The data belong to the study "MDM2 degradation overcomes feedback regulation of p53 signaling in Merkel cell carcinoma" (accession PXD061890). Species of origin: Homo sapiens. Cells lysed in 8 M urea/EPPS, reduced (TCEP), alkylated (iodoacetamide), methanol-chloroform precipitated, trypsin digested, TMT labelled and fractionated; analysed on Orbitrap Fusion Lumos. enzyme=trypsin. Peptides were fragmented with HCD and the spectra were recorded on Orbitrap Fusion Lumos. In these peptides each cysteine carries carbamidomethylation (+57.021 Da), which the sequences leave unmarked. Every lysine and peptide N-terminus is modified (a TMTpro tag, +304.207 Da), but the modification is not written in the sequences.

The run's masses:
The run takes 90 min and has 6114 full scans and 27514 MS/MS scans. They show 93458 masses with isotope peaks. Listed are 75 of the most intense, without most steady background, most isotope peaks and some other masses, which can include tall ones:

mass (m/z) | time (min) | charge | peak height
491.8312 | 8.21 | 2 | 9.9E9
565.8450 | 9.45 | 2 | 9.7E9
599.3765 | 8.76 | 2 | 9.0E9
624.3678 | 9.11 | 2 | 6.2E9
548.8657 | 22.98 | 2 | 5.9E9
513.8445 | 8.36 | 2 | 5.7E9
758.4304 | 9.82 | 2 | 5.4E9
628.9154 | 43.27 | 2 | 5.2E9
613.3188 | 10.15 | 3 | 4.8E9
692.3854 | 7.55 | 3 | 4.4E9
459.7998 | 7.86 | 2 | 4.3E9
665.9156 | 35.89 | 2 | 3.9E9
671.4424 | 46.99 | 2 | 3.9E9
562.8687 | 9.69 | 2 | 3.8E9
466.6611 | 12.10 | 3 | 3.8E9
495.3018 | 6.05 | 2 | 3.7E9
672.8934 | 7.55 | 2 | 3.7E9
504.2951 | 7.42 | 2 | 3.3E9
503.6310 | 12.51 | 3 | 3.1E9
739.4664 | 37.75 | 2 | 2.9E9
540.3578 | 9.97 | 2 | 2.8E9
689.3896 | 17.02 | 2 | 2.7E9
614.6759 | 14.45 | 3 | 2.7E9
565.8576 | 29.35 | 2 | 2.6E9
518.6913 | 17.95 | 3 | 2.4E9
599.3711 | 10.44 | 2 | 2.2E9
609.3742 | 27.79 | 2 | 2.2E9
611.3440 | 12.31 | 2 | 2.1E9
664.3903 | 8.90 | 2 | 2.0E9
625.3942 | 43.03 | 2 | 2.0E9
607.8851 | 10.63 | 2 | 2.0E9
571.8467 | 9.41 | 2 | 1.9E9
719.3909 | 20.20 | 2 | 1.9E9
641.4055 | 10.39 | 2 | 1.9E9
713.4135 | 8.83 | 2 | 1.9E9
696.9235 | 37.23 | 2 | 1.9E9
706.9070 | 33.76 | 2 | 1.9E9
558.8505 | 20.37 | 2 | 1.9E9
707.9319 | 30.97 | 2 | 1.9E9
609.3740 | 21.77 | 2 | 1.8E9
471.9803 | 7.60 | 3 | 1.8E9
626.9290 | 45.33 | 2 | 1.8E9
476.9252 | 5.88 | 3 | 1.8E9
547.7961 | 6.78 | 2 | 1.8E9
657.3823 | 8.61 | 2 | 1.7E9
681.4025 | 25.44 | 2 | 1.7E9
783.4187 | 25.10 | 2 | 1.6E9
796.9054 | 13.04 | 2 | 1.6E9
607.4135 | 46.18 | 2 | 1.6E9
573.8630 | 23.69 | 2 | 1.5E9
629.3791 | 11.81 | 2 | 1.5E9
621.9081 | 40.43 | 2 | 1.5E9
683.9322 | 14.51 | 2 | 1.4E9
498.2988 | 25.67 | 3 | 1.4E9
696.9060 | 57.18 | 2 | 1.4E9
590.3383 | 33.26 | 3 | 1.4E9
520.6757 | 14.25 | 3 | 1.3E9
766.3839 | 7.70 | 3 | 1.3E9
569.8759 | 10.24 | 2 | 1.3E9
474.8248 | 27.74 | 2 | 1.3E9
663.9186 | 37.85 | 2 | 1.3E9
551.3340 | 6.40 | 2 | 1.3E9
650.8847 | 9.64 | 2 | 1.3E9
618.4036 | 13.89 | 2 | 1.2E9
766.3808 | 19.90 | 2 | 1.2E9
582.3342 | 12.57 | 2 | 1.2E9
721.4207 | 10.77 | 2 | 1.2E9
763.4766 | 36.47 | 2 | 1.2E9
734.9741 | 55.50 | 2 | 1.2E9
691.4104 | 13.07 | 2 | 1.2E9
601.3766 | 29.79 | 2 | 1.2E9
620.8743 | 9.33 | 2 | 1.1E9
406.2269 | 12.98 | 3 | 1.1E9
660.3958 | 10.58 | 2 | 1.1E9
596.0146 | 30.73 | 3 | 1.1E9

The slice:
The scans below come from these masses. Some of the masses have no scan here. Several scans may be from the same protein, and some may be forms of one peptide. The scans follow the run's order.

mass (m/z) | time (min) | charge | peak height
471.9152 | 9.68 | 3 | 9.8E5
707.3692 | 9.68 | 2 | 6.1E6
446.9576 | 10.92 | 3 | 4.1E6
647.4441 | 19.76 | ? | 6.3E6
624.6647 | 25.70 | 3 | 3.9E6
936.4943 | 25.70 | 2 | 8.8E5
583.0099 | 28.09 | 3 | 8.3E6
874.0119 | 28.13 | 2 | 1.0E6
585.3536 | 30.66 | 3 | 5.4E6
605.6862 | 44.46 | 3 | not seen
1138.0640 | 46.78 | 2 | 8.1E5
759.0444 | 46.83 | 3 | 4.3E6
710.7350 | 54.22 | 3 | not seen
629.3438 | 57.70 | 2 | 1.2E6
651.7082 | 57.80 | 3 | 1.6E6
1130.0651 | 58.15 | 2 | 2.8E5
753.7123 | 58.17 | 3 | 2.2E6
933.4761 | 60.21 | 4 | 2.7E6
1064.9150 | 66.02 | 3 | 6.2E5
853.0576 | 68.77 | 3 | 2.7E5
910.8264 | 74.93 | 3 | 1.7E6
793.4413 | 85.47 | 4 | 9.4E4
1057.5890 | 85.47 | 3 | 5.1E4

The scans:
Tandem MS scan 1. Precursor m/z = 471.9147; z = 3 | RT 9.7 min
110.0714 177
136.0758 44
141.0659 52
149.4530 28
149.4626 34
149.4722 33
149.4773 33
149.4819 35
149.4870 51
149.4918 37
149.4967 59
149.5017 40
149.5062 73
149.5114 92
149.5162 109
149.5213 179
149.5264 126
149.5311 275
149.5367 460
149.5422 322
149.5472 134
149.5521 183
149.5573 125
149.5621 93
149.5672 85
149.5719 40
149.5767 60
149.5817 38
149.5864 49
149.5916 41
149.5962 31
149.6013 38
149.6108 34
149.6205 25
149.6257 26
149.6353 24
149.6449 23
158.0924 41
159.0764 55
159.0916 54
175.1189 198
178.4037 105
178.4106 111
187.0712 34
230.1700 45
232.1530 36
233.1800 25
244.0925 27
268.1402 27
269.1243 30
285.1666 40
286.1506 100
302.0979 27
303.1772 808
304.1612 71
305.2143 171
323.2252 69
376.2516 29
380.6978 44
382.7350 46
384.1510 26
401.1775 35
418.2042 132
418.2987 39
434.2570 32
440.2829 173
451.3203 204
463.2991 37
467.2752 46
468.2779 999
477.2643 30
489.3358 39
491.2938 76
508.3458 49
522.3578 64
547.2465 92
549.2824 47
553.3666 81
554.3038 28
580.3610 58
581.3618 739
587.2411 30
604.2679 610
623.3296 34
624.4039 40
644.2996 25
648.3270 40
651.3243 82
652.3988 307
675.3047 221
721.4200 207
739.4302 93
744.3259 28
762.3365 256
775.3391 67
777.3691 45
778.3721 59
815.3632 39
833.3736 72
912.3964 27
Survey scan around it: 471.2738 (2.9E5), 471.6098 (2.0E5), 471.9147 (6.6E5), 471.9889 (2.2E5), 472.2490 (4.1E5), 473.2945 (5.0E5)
Sequence: YLASAGEDQR
Confidence in the match: 0.99
Protein: TAF5-like RNA polymerase II p300/CBP-associated factor-associated factor 65 kDa subunit 5L (TAF5L, O75529)
Explained peaks:
imm Y: 136.0758
int(AS-H2O): 141.0659
y1-NH3: 158.0924
int(AS): 159.0764
y1: 175.1189
int(GE): 187.0712
int(DQ): 244.0925
y2-H2O: 285.1666
y2-NH3: 286.1506
int(GED): 302.0979
y2: 303.1772
tag ion: 305.2143
y3-NH3: 401.1775
y3: 418.2042
a1: 440.2829
b1: 468.2779
y4: 547.2465
a2: 553.3666
b2: 581.3618
y5-NH3: 587.2411
y5: 604.2679
a3: 624.4039
b3: 652.3988
y6: 675.3047
b4-H2O: 721.4200
b4: 739.4302
y7-H2O: 744.3259
y7: 762.3365
y8-H2O: 815.3632
y8: 833.3736

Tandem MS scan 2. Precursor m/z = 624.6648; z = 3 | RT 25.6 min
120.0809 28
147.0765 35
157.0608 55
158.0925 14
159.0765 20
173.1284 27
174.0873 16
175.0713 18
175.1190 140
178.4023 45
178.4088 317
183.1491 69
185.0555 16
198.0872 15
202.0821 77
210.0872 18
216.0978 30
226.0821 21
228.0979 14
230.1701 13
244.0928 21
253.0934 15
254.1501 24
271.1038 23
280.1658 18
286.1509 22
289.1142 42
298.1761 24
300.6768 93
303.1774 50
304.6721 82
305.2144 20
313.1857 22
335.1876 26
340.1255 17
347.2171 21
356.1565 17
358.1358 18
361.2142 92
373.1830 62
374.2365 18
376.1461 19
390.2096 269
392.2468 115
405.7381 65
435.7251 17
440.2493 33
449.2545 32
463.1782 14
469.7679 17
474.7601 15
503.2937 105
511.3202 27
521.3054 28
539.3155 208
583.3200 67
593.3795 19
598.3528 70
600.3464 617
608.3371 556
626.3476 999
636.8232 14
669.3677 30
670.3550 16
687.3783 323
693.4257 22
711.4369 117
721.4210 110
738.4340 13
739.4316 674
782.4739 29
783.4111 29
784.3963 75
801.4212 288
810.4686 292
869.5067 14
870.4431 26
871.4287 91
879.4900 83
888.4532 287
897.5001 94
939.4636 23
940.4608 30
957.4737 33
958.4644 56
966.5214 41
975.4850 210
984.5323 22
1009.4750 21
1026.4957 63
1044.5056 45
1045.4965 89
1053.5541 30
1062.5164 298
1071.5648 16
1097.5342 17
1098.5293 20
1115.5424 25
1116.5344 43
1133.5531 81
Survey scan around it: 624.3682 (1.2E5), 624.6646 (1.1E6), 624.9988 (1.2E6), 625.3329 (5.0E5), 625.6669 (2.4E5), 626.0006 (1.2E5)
Sequence: SFSLASSSNSPISQR
Confidence in the match: 0.99
Protein: Oxysterol-binding protein-related protein 11 (OSBPL11, Q9BXB4)
Explained peaks:
imm F: 120.0809
int(SS-CO): 147.0765
int(SS-H2O): 157.0608
y1-NH3: 158.0925
int(AS): 159.0765
int(SN-CO): 174.0873
int(SS): 175.0713
y1: 175.1190
int(SQ-H2O): 198.0872
int(SN): 202.0821
int(SQ): 216.0978
int(SSN-H2O): 271.1038
int(SPI-H2O): 280.1658
y2-NH3: 286.1509
int(SSN): 289.1142
int(SPI): 298.1761
y5^2+: 300.6768
y2: 303.1774
tag ion: 305.2144
y6-H2O^2+: 335.1876
y3-NH3: 373.1830
int(SSSN): 376.1461
y3: 390.2096
b1: 392.2468
y8-H2O^2+: 435.7251
y4: 503.2937
a2: 511.3202
b2-H2O: 521.3054
b2: 539.3155
y5-NH3: 583.3200
a3: 598.3528
y5: 600.3464
b3-H2O: 608.3371
b3: 626.3476
y6-H2O: 669.3677
y6-NH3: 670.3550
y6: 687.3783
a4: 711.4369
b4-H2O: 721.4210
b4: 739.4316
a5: 782.4739
y7-H2O: 783.4111
y7-NH3: 784.3963
y7: 801.4212
b5: 810.4686
a6: 869.5067
y8-H2O: 870.4431
y8-NH3: 871.4287
b6-H2O: 879.4900
y8: 888.4532
b6: 897.5001
y9-H2O: 957.4737
y9-NH3: 958.4644
b7-H2O: 966.5214
y9: 975.4850
b7: 984.5323
y10-H2O: 1044.5056
y10-NH3: 1045.4965
b8-H2O: 1053.5541
y10: 1062.5164
b8: 1071.5648
y11-H2O: 1115.5424
y11-NH3: 1116.5344
y11: 1133.5531

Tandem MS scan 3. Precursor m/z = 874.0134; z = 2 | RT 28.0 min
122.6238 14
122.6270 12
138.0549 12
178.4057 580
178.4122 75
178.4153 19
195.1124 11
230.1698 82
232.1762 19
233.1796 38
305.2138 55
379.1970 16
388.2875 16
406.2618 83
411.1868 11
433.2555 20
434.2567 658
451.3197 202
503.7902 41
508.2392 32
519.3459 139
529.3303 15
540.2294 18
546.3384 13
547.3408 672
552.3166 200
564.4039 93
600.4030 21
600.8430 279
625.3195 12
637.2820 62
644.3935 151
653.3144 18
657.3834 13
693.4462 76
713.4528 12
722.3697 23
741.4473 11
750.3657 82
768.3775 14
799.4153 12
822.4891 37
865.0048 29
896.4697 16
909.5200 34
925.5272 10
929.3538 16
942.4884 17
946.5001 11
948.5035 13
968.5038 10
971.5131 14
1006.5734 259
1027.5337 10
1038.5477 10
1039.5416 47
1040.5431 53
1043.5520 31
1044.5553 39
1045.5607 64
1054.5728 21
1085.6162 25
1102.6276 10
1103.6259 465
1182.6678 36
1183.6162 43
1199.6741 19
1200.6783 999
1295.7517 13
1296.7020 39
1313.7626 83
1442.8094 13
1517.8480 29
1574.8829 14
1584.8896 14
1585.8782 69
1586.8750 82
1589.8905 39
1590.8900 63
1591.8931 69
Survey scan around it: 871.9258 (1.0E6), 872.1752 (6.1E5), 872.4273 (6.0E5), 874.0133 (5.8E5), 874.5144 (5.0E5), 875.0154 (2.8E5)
Sequence: ELPPPSEEIK
Confidence in the match: 0.99
Protein: THO complex subunit 1 (THOC1, Q96FV9)
Explained peaks:
int(PP): 195.1124
tag ion: 305.2138
int(PPPS): 379.1970
a1: 406.2618
int(PPSE): 411.1868
b1: 434.2567
y1: 451.3197
y6^2+: 503.7902
int(PPPSE): 508.2392
a2: 519.3459
b2-H2O: 529.3303
int(PPSEE): 540.2294
b2: 547.3408
y7^2+: 552.3166
y2: 564.4039
y8^2+: 600.8430
int(PPPSEE): 637.2820
b3: 644.3935
int(PPSEEI): 653.3144
y9^2+: 657.3834
y3: 693.4462
a4: 713.4528
b4: 741.4473
y4: 822.4891
p-H2O^2+: 865.0048
y5: 909.5200
b6: 925.5272
y6: 1006.5734
b7: 1054.5728
y7-H2O: 1085.6162
y7: 1103.6259
y8-H2O: 1182.6678
b8: 1183.6162
y8: 1200.6783
y9-H2O: 1295.7517
b9: 1296.7020
y9: 1313.7626

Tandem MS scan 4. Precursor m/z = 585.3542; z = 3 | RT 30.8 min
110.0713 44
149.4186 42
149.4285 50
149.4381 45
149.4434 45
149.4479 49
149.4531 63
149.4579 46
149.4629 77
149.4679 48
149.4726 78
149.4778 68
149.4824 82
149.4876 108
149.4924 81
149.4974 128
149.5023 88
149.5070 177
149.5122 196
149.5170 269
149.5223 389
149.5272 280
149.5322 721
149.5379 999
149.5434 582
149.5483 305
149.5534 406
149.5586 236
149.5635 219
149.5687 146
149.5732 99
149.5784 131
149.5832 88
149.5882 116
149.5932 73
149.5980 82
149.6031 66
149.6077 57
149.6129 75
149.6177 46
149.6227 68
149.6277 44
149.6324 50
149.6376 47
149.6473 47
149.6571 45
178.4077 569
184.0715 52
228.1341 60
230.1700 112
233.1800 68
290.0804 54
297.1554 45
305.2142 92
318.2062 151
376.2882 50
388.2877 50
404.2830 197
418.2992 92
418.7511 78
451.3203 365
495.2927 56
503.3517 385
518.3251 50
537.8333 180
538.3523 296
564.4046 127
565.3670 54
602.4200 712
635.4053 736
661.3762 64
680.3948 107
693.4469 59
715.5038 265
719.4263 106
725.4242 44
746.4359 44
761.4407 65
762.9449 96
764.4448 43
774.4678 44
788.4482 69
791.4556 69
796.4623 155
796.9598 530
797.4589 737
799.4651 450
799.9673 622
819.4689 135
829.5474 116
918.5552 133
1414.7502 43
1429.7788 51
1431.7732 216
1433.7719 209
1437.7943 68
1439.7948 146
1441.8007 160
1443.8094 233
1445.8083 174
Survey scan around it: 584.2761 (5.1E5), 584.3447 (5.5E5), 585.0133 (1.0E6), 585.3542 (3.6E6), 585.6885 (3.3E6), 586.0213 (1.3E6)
Sequence: LFDRPQELK
Confidence in the match: 0.90
Protein: DENN domain-containing protein 4C (DENND4C, Q5VZ89)
Explained peaks:
tag ion: 305.2142
b1: 418.2992
b4^2+: 418.7511
y1: 451.3203
y6^2+: 537.8333
y2: 564.4046
b2: 565.3670
b3: 680.3948
y3: 693.4469
b4-NH3: 819.4689
y5: 918.5552

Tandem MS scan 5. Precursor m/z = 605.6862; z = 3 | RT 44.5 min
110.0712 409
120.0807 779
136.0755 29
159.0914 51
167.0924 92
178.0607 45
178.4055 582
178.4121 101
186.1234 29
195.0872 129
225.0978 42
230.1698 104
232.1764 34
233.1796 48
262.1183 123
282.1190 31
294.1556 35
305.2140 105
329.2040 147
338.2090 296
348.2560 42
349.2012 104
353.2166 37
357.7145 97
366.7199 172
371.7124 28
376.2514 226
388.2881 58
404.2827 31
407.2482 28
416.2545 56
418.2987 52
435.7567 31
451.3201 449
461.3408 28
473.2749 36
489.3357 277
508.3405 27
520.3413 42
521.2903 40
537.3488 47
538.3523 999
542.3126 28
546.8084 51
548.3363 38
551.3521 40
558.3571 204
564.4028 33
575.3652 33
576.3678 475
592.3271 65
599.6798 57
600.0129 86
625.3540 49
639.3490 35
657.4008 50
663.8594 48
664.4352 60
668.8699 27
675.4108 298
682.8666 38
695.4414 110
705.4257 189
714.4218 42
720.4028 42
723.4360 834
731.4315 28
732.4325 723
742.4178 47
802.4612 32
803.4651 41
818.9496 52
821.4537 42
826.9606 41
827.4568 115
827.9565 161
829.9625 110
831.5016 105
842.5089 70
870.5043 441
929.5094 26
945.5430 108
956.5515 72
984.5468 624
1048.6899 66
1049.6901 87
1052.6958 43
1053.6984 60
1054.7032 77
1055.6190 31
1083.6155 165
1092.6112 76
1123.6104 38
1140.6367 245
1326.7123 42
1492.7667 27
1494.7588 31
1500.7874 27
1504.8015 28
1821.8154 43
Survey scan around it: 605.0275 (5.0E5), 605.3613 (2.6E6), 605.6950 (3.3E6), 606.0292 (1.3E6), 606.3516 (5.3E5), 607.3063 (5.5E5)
Sequence: AISFFNVGHSK
Confidence in the match: 0.99
Protein: Oxysterol-binding protein-related protein 11 (OSBPL11, Q9BXB4)
Explained peaks:
imm H: 110.0712
imm F: 120.0807
int(GH-CO): 167.0924
int(GH): 195.0872
int(HS): 225.0978
int(FN): 262.1183
int(GHS): 282.1190
int(VGH): 294.1556
tag ion: 305.2140
y3-H2O^2+: 329.2040
y3^2+: 338.2090
a1: 348.2560
y4-H2O^2+: 357.7145
y4^2+: 366.7199
b1: 376.2514
y5-H2O^2+: 407.2482
y5^2+: 416.2545
y1: 451.3201
a2: 461.3408
y6^2+: 473.2749
b2: 489.3357
y2-H2O: 520.3413
y2: 538.3523
y7^2+: 546.8084
b3-H2O: 558.3571
b3: 576.3678
p-H2O^3+: 599.6798
p-NH3^3+: 600.0129
b9^2+: 639.3490
y3-H2O: 657.4008
y9^2+: 663.8594
y3: 675.4108
b10^2+: 682.8666
a4: 695.4414
b4-H2O: 705.4257
y4-H2O: 714.4218
y10^2+: 720.4028
b4: 723.4360
y4: 732.4325
y5: 831.5016
a5: 842.5089
b5: 870.5043
y6: 945.5430
a6: 956.5515
b6: 984.5468
a7: 1055.6190
b7: 1083.6155
y7: 1092.6112
b8-NH3: 1123.6104
b8: 1140.6367
y9: 1326.7123

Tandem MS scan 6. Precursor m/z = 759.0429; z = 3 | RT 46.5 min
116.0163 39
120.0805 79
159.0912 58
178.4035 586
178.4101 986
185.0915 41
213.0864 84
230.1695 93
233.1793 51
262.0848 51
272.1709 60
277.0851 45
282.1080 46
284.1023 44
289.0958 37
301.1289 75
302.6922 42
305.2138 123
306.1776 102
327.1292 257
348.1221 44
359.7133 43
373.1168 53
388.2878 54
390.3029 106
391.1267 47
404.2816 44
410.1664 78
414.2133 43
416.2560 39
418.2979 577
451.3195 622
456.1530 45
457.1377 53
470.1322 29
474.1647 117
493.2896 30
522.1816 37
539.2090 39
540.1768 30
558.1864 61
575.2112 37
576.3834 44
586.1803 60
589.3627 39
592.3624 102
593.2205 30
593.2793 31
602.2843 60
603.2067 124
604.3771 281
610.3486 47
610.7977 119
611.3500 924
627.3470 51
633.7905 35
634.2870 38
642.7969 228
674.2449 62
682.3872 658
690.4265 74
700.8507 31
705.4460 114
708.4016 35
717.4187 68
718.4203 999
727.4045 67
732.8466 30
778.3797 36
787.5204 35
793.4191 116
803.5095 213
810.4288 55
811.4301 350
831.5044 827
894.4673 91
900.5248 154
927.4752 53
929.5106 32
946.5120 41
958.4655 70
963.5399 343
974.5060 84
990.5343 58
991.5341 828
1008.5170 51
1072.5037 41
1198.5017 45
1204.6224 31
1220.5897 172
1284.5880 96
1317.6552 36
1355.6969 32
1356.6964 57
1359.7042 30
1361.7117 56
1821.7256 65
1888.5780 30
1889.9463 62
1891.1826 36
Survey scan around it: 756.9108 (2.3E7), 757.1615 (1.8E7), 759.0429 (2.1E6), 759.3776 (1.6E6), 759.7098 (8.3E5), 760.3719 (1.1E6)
Sequence: LWNLCPDNM(ox)EACK
Confidence in the match: 0.99
Protein: THO complex subunit 1 (THOC1, Q96FV9)
Explained peaks:
imm W: 159.0912
int(PD-CO): 185.0915
int(PD): 213.0864
int(NM(ox)): 262.0848
int(M(ox)E): 277.0851
int(WN): 301.1289
tag ion: 305.2138
y2^2+: 306.1776
int(PDN): 327.1292
int(M(ox)EA): 348.1221
int(CPD): 373.1168
a1: 390.3029
int(NM(ox)E): 391.1267
int(WNL): 414.2133
b1: 418.2979
y1: 451.3195
int(PDNM(ox)): 474.1647
a2: 576.3834
int(PDNM(ox)E): 603.2067
b2: 604.3771
y8-CH4SO^2+: 610.7977
y2: 611.3500
y8-H2O^2+: 633.7905
y8-NH3^2+: 634.2870
y8^2+: 642.7969
int(PDNM(ox)EA): 674.2449
y3: 682.3872
a3: 690.4265
b3: 718.4203
y4-H2O: 793.4191
a4: 803.5095
y4: 811.4301
b4: 831.5044
y5-CH4SO: 894.4673
y5: 958.4655
a5: 963.5399
b5-NH3: 974.5060
b5: 991.5341
y6: 1072.5037
y8-CH4SO: 1220.5897
y8: 1284.5880
b8: 1317.6552

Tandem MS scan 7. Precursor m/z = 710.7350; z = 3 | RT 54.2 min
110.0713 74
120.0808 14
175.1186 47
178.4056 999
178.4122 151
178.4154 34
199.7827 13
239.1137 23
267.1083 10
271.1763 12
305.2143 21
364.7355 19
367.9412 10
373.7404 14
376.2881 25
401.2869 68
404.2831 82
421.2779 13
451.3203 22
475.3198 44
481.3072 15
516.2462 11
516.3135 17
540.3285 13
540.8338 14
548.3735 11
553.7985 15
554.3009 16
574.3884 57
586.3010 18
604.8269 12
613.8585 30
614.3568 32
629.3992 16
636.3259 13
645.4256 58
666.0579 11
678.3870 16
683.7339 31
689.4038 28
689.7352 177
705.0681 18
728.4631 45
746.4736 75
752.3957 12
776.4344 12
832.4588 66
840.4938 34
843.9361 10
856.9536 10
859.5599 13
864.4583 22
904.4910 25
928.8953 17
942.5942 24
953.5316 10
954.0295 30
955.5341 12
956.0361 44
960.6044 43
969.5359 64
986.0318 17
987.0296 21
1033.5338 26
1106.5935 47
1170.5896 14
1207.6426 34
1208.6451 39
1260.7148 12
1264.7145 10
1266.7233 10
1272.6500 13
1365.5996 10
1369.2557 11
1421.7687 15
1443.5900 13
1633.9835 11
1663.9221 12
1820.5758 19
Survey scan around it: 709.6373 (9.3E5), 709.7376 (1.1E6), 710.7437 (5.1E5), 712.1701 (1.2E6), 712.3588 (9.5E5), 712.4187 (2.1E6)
Sequence: VAVATLTHEQM(ox)IDLLR
Confidence in the match: 0.99
Protein: Signal-induced proliferation-associated 1-like protein 2 (SIPA1L2, Q9P2F8)
Explained peaks:
imm H: 110.0713
y1: 175.1186
y2-NH3: 271.1763
tag ion: 305.2143
a1: 376.2881
y3: 401.2869
b1: 404.2831
b2: 475.3198
y4: 516.3135
b8-H2O^2+: 540.3285
b8-H2O^2+ isotope: 540.8338
b3: 574.3884
b9^2+: 613.8585
b9^2+ isotope: 614.3568
y5: 629.3992
y10^2+: 636.3259
b4: 645.4256
p-CH4SO^3+: 689.4038
b5-H2O: 728.4631
b5: 746.4736
y6: 776.4344
y7-CH4SO: 840.4938
b13-NH3^2+: 856.9536
b6: 859.5599
y7: 904.4910
b7-H2O: 942.5942
b7: 960.6044
b15-H2O^2+: 969.5359
y8: 1033.5338
y9-CH4SO: 1106.5935
y9: 1170.5896
y10-CH4SO: 1207.6426
y10-CH4SO isotope: 1208.6451
y12-CH4SO: 1421.7687

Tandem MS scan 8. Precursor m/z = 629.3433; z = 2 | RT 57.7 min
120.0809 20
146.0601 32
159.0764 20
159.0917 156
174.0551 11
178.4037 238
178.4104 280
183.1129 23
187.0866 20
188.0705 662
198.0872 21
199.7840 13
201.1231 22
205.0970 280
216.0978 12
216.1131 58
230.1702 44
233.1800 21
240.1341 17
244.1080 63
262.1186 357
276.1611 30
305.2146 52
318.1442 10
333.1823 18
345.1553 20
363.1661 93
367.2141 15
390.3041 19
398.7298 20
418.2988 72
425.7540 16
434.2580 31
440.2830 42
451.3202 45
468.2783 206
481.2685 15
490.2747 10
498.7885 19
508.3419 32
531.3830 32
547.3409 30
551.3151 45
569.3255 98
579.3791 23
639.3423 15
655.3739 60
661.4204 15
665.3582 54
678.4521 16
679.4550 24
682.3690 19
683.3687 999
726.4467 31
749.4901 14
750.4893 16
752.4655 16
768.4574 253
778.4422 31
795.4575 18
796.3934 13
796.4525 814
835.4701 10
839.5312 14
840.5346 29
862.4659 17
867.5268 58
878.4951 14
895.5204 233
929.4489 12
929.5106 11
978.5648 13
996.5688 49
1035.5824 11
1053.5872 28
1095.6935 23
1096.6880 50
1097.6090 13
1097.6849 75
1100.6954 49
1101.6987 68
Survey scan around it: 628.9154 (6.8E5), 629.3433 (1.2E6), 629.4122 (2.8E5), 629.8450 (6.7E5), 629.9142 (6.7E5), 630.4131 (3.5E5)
Sequence: YTNLVTGW
Confidence in the match: 0.99
Protein: Oxysterol-binding protein-related protein 11 (OSBPL11, Q9BXB4)
Explained peaks:
int(TG): 159.0764
imm W: 159.0917
int(VT-H2O): 183.1129
y1-H2O: 187.0866
int(TN-H2O): 198.0872
int(VT): 201.1231
y1: 205.0970
int(TN): 216.0978
y2-H2O: 244.1080
y2: 262.1186
tag ion: 305.2146
y3-H2O: 345.1553
y3: 363.1661
a1: 440.2830
b1: 468.2783
b2-H2O: 551.3151
b2: 569.3255
a3: 655.3739
b3-H2O: 665.3582
b3: 683.3687
a4: 768.4574
b4-H2O: 778.4422
b4: 796.4525
a5: 867.5268
b5-NH3: 878.4951
b5: 895.5204
b6-H2O: 978.5648
b6: 996.5688
b7-H2O: 1035.5824
b7: 1053.5872

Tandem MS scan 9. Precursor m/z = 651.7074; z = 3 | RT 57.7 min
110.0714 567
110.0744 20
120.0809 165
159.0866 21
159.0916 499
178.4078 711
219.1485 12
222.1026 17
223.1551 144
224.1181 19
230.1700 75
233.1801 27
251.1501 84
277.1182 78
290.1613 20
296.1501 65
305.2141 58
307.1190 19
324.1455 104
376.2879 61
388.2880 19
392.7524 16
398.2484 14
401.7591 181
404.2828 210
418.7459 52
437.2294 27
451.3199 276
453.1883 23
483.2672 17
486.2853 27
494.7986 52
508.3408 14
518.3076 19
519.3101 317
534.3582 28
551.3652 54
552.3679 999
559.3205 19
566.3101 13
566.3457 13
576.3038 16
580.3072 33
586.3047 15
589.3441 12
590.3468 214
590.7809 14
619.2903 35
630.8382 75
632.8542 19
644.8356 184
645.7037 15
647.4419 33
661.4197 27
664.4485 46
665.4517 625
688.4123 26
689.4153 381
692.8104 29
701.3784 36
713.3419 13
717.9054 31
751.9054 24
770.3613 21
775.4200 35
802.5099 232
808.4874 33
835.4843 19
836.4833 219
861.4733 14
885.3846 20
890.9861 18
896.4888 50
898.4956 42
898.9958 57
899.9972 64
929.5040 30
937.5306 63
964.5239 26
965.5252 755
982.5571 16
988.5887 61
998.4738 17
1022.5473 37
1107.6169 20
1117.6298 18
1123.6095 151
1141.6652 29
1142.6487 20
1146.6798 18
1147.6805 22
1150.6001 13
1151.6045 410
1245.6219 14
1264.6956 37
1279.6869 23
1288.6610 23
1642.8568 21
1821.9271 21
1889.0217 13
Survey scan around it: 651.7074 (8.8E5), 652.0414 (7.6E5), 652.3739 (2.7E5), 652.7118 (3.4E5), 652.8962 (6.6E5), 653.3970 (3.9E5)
Sequence: VN(deam)AVFEWHITK
Confidence in the match: 0.99
Protein: Peroxisomal multifunctional enzyme type 2 (HSD17B4, P51659)
Explained peaks:
imm H: 110.0714
imm F: 120.0809
imm W: 159.0916
int(HI-CO): 223.1551
int(HI): 251.1501
int(FE): 277.1182
int(WH-CO): 296.1501
tag ion: 305.2141
int(WH): 324.1455
a1: 376.2879
y4-H2O^2+: 392.7524
y4^2+: 401.7591
b1: 404.2828
int(WHI): 437.2294
y1: 451.3199
int(EWH): 453.1883
y5-NH3^2+: 486.2853
y5^2+: 494.7986
b2: 519.3101
y2-H2O: 534.3582
y2: 552.3679
y6^2+: 559.3205
b3: 590.3468
y7^2+: 632.8542
b8^2+: 644.8356
p-H2O^3+: 645.7037
y3-H2O: 647.4419
a4: 661.4197
y3: 665.4517
b4: 689.4153
b9^2+: 701.3784
y9^2+: 717.9054
b10^2+: 751.9054
y10^2+: 775.4200
y4: 802.5099
a5: 808.4874
b5: 836.4833
a6: 937.5306
b6: 965.5252
y5: 988.5887
y6: 1117.6298
a7: 1123.6095
b7: 1151.6045
y7: 1264.6956
b8: 1288.6610

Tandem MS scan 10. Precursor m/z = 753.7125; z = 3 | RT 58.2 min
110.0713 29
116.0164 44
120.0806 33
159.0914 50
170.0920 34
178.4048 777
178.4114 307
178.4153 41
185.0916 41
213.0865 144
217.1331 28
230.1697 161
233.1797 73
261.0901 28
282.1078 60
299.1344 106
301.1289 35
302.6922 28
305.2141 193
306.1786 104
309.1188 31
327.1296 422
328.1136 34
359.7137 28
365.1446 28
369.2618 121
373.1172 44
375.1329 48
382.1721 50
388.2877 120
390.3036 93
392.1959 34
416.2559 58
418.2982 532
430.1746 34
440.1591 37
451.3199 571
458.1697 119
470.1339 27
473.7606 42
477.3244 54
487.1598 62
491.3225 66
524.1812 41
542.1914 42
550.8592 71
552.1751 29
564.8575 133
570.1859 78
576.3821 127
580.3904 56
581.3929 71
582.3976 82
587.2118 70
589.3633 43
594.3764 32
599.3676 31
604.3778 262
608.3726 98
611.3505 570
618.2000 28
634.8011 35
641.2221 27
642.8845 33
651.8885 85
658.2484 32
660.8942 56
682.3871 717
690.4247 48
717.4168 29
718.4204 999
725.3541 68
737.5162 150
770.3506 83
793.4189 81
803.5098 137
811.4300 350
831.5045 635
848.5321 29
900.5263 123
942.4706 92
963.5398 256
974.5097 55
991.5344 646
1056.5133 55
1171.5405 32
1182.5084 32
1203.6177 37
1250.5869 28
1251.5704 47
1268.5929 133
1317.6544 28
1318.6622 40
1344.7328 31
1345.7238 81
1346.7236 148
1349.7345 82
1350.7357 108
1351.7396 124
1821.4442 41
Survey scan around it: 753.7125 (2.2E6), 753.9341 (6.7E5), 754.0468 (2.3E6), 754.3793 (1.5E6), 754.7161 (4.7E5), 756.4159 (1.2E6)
Relative to scan 6, this peptide measures about 15.99 Da lighter. The peaks in common include scan 6's b4, b5, b8, y1, y2, y2^2+, y3 and y4. Shifted by that mass, divided by the ion's charge: that scan's y5 to 942.4706, y6 to 1056.5133, y8 to 1268.5929, y8^2+ to 634.8011.
Sequence: LWNLCPDNMEACK
Confidence in the match: 0.99
Protein: THO complex subunit 1 (THOC1, Q96FV9)
Explained peaks:
imm W: 159.0914
int(PD-CO): 185.0916
int(PD): 213.0865
int(ME): 261.0901
int(WN): 301.1289
tag ion: 305.2141
y2^2+: 306.1786
int(PDN): 327.1296
int(CPD): 373.1172
int(NME): 375.1329
a1: 390.3036
b1: 418.2982
y1: 451.3199
int(PDNM): 458.1697
int(CPDN): 487.1598
a2: 576.3821
int(PDNME): 587.2118
b2: 604.3778
y2: 611.3505
y8^2+: 634.8011
int(PDNMEA): 658.2484
y3: 682.3871
a3: 690.4247
b3: 718.4204
y4-H2O: 793.4189
a4: 803.5098
y4: 811.4300
b4: 831.5045
y5: 942.4706
a5: 963.5398
b5-NH3: 974.5097
b5: 991.5344
y6: 1056.5133
y7: 1171.5405
b7: 1203.6177
y8-H2O: 1250.5869
y8-NH3: 1251.5704
y8: 1268.5929
b8: 1317.6544
b8 isotope: 1318.6622

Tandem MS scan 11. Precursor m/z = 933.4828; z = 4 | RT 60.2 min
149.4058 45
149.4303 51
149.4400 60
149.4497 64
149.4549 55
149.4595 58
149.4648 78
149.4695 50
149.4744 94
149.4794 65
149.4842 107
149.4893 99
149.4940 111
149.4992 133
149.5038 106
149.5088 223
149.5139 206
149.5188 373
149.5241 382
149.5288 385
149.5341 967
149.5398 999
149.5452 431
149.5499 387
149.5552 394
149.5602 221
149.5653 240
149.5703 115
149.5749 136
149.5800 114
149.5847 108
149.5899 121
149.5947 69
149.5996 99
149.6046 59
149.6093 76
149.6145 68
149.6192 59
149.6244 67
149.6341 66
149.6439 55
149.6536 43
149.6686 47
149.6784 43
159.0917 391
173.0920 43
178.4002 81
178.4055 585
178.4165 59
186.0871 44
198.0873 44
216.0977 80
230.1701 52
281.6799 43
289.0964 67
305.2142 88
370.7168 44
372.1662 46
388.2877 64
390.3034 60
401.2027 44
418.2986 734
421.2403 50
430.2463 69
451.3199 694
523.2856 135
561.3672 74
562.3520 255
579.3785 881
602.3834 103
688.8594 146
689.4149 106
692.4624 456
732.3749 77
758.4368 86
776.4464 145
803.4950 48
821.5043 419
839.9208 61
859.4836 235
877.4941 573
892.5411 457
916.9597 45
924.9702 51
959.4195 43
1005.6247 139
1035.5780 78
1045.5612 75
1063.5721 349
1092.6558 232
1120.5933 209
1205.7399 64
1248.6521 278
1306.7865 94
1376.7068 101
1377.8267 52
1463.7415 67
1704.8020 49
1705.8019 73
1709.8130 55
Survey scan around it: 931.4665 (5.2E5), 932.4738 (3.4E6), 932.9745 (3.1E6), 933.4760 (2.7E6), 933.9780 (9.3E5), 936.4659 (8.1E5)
Sequence: LPSSSTWGQQSNTTACQSQATLSLAEIQK
Confidence in the match: 0.99
Protein: GRB10-interacting GYF protein 2 (GIGYF2, Q6Y7W6)
Explained peaks:
imm W: 159.0917
int(TA): 173.0920
int(GQ): 186.0871
int(QS-H2O): 198.0873
int(QS): 216.0977
y2-NH3^2+: 281.6799
int(CQ): 289.0964
tag ion: 305.2142
int(WGQ): 372.1662
a1: 390.3034
int(SLAE): 401.2027
b1: 418.2986
y1: 451.3199
y2-H2O: 561.3672
y2-NH3: 562.3520
y2: 579.3785
b3: 602.3834
b4: 689.4149
y3: 692.4624
b5-H2O: 758.4368
b5: 776.4464
y4-H2O: 803.4950
y4: 821.5043
b6-H2O: 859.4836
b6: 877.4941
y5: 892.5411
y6: 1005.6247
a7: 1035.5780
b7-H2O: 1045.5612
b7: 1063.5721
y7: 1092.6558
b8: 1120.5933
y8: 1205.7399
b9: 1248.6521
y9: 1306.7865
b10: 1376.7068
y10: 1377.8267
b11: 1463.7415

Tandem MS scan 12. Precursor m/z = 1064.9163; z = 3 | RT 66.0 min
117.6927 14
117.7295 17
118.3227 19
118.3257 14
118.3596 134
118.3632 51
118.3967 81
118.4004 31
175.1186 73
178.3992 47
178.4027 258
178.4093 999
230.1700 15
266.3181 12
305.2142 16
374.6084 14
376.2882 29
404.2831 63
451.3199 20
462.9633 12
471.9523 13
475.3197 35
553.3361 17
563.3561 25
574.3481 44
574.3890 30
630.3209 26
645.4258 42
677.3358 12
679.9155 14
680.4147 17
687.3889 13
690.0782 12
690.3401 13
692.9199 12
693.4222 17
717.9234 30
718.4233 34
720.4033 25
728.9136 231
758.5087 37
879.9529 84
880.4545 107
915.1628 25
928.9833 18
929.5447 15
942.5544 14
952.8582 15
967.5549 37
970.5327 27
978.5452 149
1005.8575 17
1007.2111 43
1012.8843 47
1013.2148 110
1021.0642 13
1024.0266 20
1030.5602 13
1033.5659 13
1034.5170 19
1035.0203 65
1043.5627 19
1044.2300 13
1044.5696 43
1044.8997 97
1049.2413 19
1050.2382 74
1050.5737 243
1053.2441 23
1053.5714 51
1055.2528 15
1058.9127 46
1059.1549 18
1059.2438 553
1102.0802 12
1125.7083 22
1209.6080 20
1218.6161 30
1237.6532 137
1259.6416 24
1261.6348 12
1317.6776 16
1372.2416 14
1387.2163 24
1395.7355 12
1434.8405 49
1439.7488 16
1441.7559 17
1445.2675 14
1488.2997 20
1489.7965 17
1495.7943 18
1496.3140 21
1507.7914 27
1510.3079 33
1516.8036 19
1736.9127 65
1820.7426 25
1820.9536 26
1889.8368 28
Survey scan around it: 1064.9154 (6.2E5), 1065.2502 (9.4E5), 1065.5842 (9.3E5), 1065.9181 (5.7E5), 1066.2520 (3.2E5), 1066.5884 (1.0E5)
Sequence: VAVAIPNRPPDAVLTDTTSLNQAALYR plus a sodium ion in place of a proton (+21.982 Da), site not determined
Confidence in the match: 0.40
Protein: Peroxisomal multifunctional enzyme type 2 (HSD17B4, P51659), if the peptide is right
Explained peaks:
y1: 175.1186
tag ion: 305.2142
a1: 376.2882
b1: 404.2831
b2: 475.3197
b8^2+: 563.3561
b3: 574.3890
b4: 645.4258
int(PNRPPD): 677.3358
b11^2+: 717.9234
b11^2+ isotope: 718.4233
b5: 758.5087
y16^2+: 879.9529
y16^2+ isotope: 880.4545
b16^2+: 978.5452
y19^2+: 1034.5170
p-H2O^3+: 1058.9127
p-NH3^3+: 1059.2438
b8: 1125.7083
y22-NH3^2+: 1209.6080
y11: 1237.6532
b11: 1434.8405

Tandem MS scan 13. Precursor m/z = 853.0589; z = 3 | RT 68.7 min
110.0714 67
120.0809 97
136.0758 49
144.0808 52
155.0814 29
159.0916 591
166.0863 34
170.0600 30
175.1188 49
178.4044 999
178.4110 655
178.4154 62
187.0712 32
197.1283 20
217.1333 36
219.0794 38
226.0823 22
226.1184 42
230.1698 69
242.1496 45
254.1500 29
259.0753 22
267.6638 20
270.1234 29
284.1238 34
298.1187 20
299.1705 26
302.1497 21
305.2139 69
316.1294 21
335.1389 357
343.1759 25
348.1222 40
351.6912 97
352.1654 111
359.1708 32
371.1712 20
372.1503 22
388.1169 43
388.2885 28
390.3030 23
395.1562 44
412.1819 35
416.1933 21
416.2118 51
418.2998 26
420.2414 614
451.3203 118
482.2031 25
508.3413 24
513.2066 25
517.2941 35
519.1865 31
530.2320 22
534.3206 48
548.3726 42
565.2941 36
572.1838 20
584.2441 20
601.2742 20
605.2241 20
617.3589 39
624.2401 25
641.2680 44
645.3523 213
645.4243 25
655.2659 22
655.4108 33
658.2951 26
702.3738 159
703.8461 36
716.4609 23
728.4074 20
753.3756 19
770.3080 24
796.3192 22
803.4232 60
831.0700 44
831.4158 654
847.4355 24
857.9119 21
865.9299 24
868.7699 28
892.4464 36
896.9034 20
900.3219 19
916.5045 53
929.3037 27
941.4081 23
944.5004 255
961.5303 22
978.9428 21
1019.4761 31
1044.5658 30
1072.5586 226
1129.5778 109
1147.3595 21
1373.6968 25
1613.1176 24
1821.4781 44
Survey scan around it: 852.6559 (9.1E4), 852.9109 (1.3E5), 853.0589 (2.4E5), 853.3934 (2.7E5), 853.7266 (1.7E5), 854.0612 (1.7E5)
Sequence: DPQGEIQGPFNNQEM(ox)AEWF
Confidence in the match: 0.98
Protein: GRB10-interacting GYF protein 2 (GIGYF2, Q6Y7W6)
Explained peaks:
imm F: 120.0809
imm W: 159.0916
y1: 166.0863
int(IQG): 299.1705
int(GPF): 302.1497
tag ion: 305.2139
int(EM(ox)A): 348.1222
y2: 352.1654
int(PFN): 359.1708
int(NQE): 372.1503
int(PQGE): 412.1819
int(GPFN): 416.1933
b1: 420.2414
b2: 517.2941
int(NQEM(ox)): 519.1865
int(PFNNQ): 601.2742
a3: 617.3589
b3: 645.3523
b4: 702.3738
a5: 803.4232
b5: 831.4158
a6: 916.5045
b6: 944.5004
a7: 1044.5658
b7: 1072.5586
b8: 1129.5778
b10: 1373.6968

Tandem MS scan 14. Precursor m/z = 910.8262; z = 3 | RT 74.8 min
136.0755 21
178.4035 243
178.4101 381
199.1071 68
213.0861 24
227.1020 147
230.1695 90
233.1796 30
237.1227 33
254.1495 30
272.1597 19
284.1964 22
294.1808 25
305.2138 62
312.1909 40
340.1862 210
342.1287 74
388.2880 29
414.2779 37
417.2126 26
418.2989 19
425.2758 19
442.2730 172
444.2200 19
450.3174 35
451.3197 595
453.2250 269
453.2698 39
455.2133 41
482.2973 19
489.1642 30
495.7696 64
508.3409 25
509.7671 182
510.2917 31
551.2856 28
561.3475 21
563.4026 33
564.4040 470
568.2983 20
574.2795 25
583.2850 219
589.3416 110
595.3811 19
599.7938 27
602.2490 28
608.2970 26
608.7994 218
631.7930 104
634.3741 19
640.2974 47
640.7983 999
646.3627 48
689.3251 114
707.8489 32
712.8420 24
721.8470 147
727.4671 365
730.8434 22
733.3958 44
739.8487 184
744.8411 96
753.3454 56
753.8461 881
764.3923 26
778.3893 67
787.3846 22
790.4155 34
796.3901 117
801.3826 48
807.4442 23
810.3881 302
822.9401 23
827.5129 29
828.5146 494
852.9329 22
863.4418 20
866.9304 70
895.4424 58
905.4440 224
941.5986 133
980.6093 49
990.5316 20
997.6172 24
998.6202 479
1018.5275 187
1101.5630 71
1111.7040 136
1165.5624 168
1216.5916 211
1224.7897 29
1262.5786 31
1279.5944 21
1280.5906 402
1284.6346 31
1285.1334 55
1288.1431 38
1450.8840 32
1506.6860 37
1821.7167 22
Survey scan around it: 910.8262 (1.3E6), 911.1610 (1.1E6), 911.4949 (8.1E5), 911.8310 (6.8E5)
Sequence: HFGSGDLM(ox)DPELLGLTYIK
Confidence in the match: 0.99
Protein: Signal-induced proliferation-associated 1-like protein 2 (SIPA1L2, Q9P2F8)
Explained peaks:
imm Y: 136.0755
int(PE-CO): 199.1071
int(DP): 213.0861
int(PE): 227.1020
int(GLT-H2O): 254.1495
int(GLT): 272.1597
int(LLG): 284.1964
tag ion: 305.2138
int(PEL): 340.1862
int(DPE): 342.1287
a1: 414.2779
b1: 442.2730
b6-H2O^2+: 444.2200
y1: 451.3197
b6^2+: 453.2250
int(PELL): 453.2698
int(DPEL): 455.2133
int(M(ox)DPE): 489.1642
b7^2+: 509.7671
int(PELLG): 510.2917
a2: 561.3475
y2: 564.4040
b8-H2O^2+: 574.2795
b8^2+: 583.2850
b2: 589.3416
b9-H2O^2+: 631.7930
b9^2+: 640.7983
b3: 646.3627
b10^2+: 689.3251
y3: 727.4671
b4: 733.3958
b11-H2O^2+: 744.8411
b11^2+: 753.8461
b5: 790.4155
b12-H2O^2+: 801.3826
b12^2+: 810.3881
y4: 828.5146
b13^2+: 866.9304
b14^2+: 895.4424
b6: 905.4440
y5: 941.5986
y6-H2O: 980.6093
y15-H2O^2+: 990.5316
y6: 998.6202
b7: 1018.5275
b8-CH4SO: 1101.5630
y7: 1111.7040
b8: 1165.5624
b9-CH4SO: 1216.5916
y8: 1224.7897
b9-H2O: 1262.5786
b9: 1280.5906
y10: 1450.8840
b11: 1506.6860

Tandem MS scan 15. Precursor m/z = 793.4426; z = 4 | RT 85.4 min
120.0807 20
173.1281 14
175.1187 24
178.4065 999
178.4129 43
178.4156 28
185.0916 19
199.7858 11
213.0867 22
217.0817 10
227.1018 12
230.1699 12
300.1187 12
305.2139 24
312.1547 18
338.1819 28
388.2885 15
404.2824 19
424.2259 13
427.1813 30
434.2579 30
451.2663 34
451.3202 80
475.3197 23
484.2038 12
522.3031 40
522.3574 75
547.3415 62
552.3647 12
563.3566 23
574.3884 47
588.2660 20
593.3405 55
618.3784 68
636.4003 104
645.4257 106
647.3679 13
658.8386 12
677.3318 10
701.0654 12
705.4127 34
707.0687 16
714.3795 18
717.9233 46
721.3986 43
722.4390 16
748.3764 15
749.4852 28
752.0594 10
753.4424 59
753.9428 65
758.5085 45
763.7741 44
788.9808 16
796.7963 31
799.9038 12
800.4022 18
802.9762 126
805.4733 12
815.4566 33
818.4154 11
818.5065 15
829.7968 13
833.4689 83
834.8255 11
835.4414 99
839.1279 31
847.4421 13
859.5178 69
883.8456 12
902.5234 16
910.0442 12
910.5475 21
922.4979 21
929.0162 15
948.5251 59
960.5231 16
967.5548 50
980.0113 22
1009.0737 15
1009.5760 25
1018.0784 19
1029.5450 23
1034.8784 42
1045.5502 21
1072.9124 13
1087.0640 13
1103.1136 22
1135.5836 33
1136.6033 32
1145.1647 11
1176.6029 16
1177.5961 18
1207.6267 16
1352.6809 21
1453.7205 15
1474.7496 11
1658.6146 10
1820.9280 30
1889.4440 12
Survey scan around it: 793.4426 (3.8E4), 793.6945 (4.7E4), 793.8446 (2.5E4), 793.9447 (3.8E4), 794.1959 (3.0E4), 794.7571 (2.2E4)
Sequence: VAVAIPNRPPDAVLTDTTSLNQAALYR
Confidence in the match: 0.99
Protein: Peroxisomal multifunctional enzyme type 2 (HSD17B4, P51659)
Explained peaks:
y1: 175.1187
tag ion: 305.2139
y2: 338.1819
b1: 404.2824
y3: 451.2663
b2: 475.3197
y4: 522.3031
b8^2+: 563.3566
b3: 574.3884
y5: 593.3405
b4: 645.4257
int(PNRPPD): 677.3318
b11^2+: 717.9233
y6: 721.3986
b12^2+: 753.4424
b12^2+ isotope: 753.9428
b5: 758.5085
b13^2+: 802.9762
y7-NH3: 818.4154
y7: 835.4414
b14^2+: 859.5178
b15^2+: 910.0442
b15^2+ isotope: 910.5475
y8: 948.5251
b16^2+: 967.5548
b17-H2O^2+: 1009.0737
b17-H2O^2+ isotope: 1009.5760
b17^2+: 1018.0784
b19-H2O^2+: 1103.1136
y10: 1136.6033
y12: 1352.6809
y13: 1453.7205

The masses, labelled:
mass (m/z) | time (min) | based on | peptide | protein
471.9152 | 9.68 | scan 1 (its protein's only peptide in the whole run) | YLASAGEDQR | TAF5L (rests on one peptide)
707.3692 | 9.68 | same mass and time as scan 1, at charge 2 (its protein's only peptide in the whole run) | YLASAGEDQR | TAF5L (rests on one peptide)
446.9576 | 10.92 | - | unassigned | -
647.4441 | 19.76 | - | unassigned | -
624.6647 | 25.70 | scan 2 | SFSLASSSNSPISQR | OSBPL11
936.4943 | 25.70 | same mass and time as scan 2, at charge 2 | SFSLASSSNSPISQR | OSBPL11
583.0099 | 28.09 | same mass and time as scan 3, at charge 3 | ELPPPSEEIK | THOC1
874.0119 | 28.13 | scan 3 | ELPPPSEEIK | THOC1
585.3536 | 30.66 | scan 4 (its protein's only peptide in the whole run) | LFDRPQELK | DENND4C (rests on one peptide)
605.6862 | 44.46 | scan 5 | AISFFNVGHSK | OSBPL11
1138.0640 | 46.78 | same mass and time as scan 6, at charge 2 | LWNLCPDNM(ox)EACK | THOC1
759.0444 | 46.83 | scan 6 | LWNLCPDNM(ox)EACK | THOC1
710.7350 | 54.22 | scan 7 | VAVATLTHEQM(ox)IDLLR | SIPA1L2
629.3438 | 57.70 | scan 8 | YTNLVTGW | OSBPL11
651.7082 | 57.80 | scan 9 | VN(deam)AVFEWHITK | HSD17B4
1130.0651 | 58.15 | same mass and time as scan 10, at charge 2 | LWNLCPDNMEACK | THOC1
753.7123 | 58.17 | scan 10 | LWNLCPDNMEACK | THOC1
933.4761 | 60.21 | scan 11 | LPSSSTWGQQSNTTACQSQATLSLAEIQK | GIGYF2
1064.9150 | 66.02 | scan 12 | VAVAIPNRPPDAVLTDTTSLNQAALYR and a sodium ion in place of a proton (+21.982 Da), position not fixed by the fragments (only a guess) | HSD17B4, if the peptide is right
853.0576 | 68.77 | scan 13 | DPQGEIQGPFNNQEM(ox)AEWF | GIGYF2
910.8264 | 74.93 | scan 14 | HFGSGDLM(ox)DPELLGLTYIK | SIPA1L2
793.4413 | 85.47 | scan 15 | VAVAIPNRPPDAVLTDTTSLNQAALYR | HSD17B4
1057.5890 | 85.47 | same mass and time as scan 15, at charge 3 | VAVAIPNRPPDAVLTDTTSLNQAALYR | HSD17B4

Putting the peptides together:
- Scans 2, 5 and 8: 3 peptides of Oxysterol-binding protein-related protein 11 (OSBPL11, Q9BXB4). These scans cover residues 68-75, 172-186 and 192-202 of its 747 residues.
- Scans 3, 6 and 10: 2 peptides of THO complex subunit 1 (THOC1, Q96FV9). These scans cover residues 441-453 and 532-541 of its 657 residues.
- Scans 7 and 14: 2 peptides of Signal-induced proliferation-associated 1-like protein 2 (SIPA1L2, Q9P2F8). These scans cover residues 997-1012 and 1241-1259 of its 1722 residues.
- Scans 9 and 15: 2 peptides of Peroxisomal multifunctional enzyme type 2 (HSD17B4, P51659). These scans cover residues 480-506 and 646-656 of its 736 residues. Scan 12 may belong here too.
- Scans 11 and 13: 2 peptides of GRB10-interacting GYF protein 2 (GIGYF2, Q6Y7W6). These scans cover residues 540-558 and 923-951 of its 1299 residues.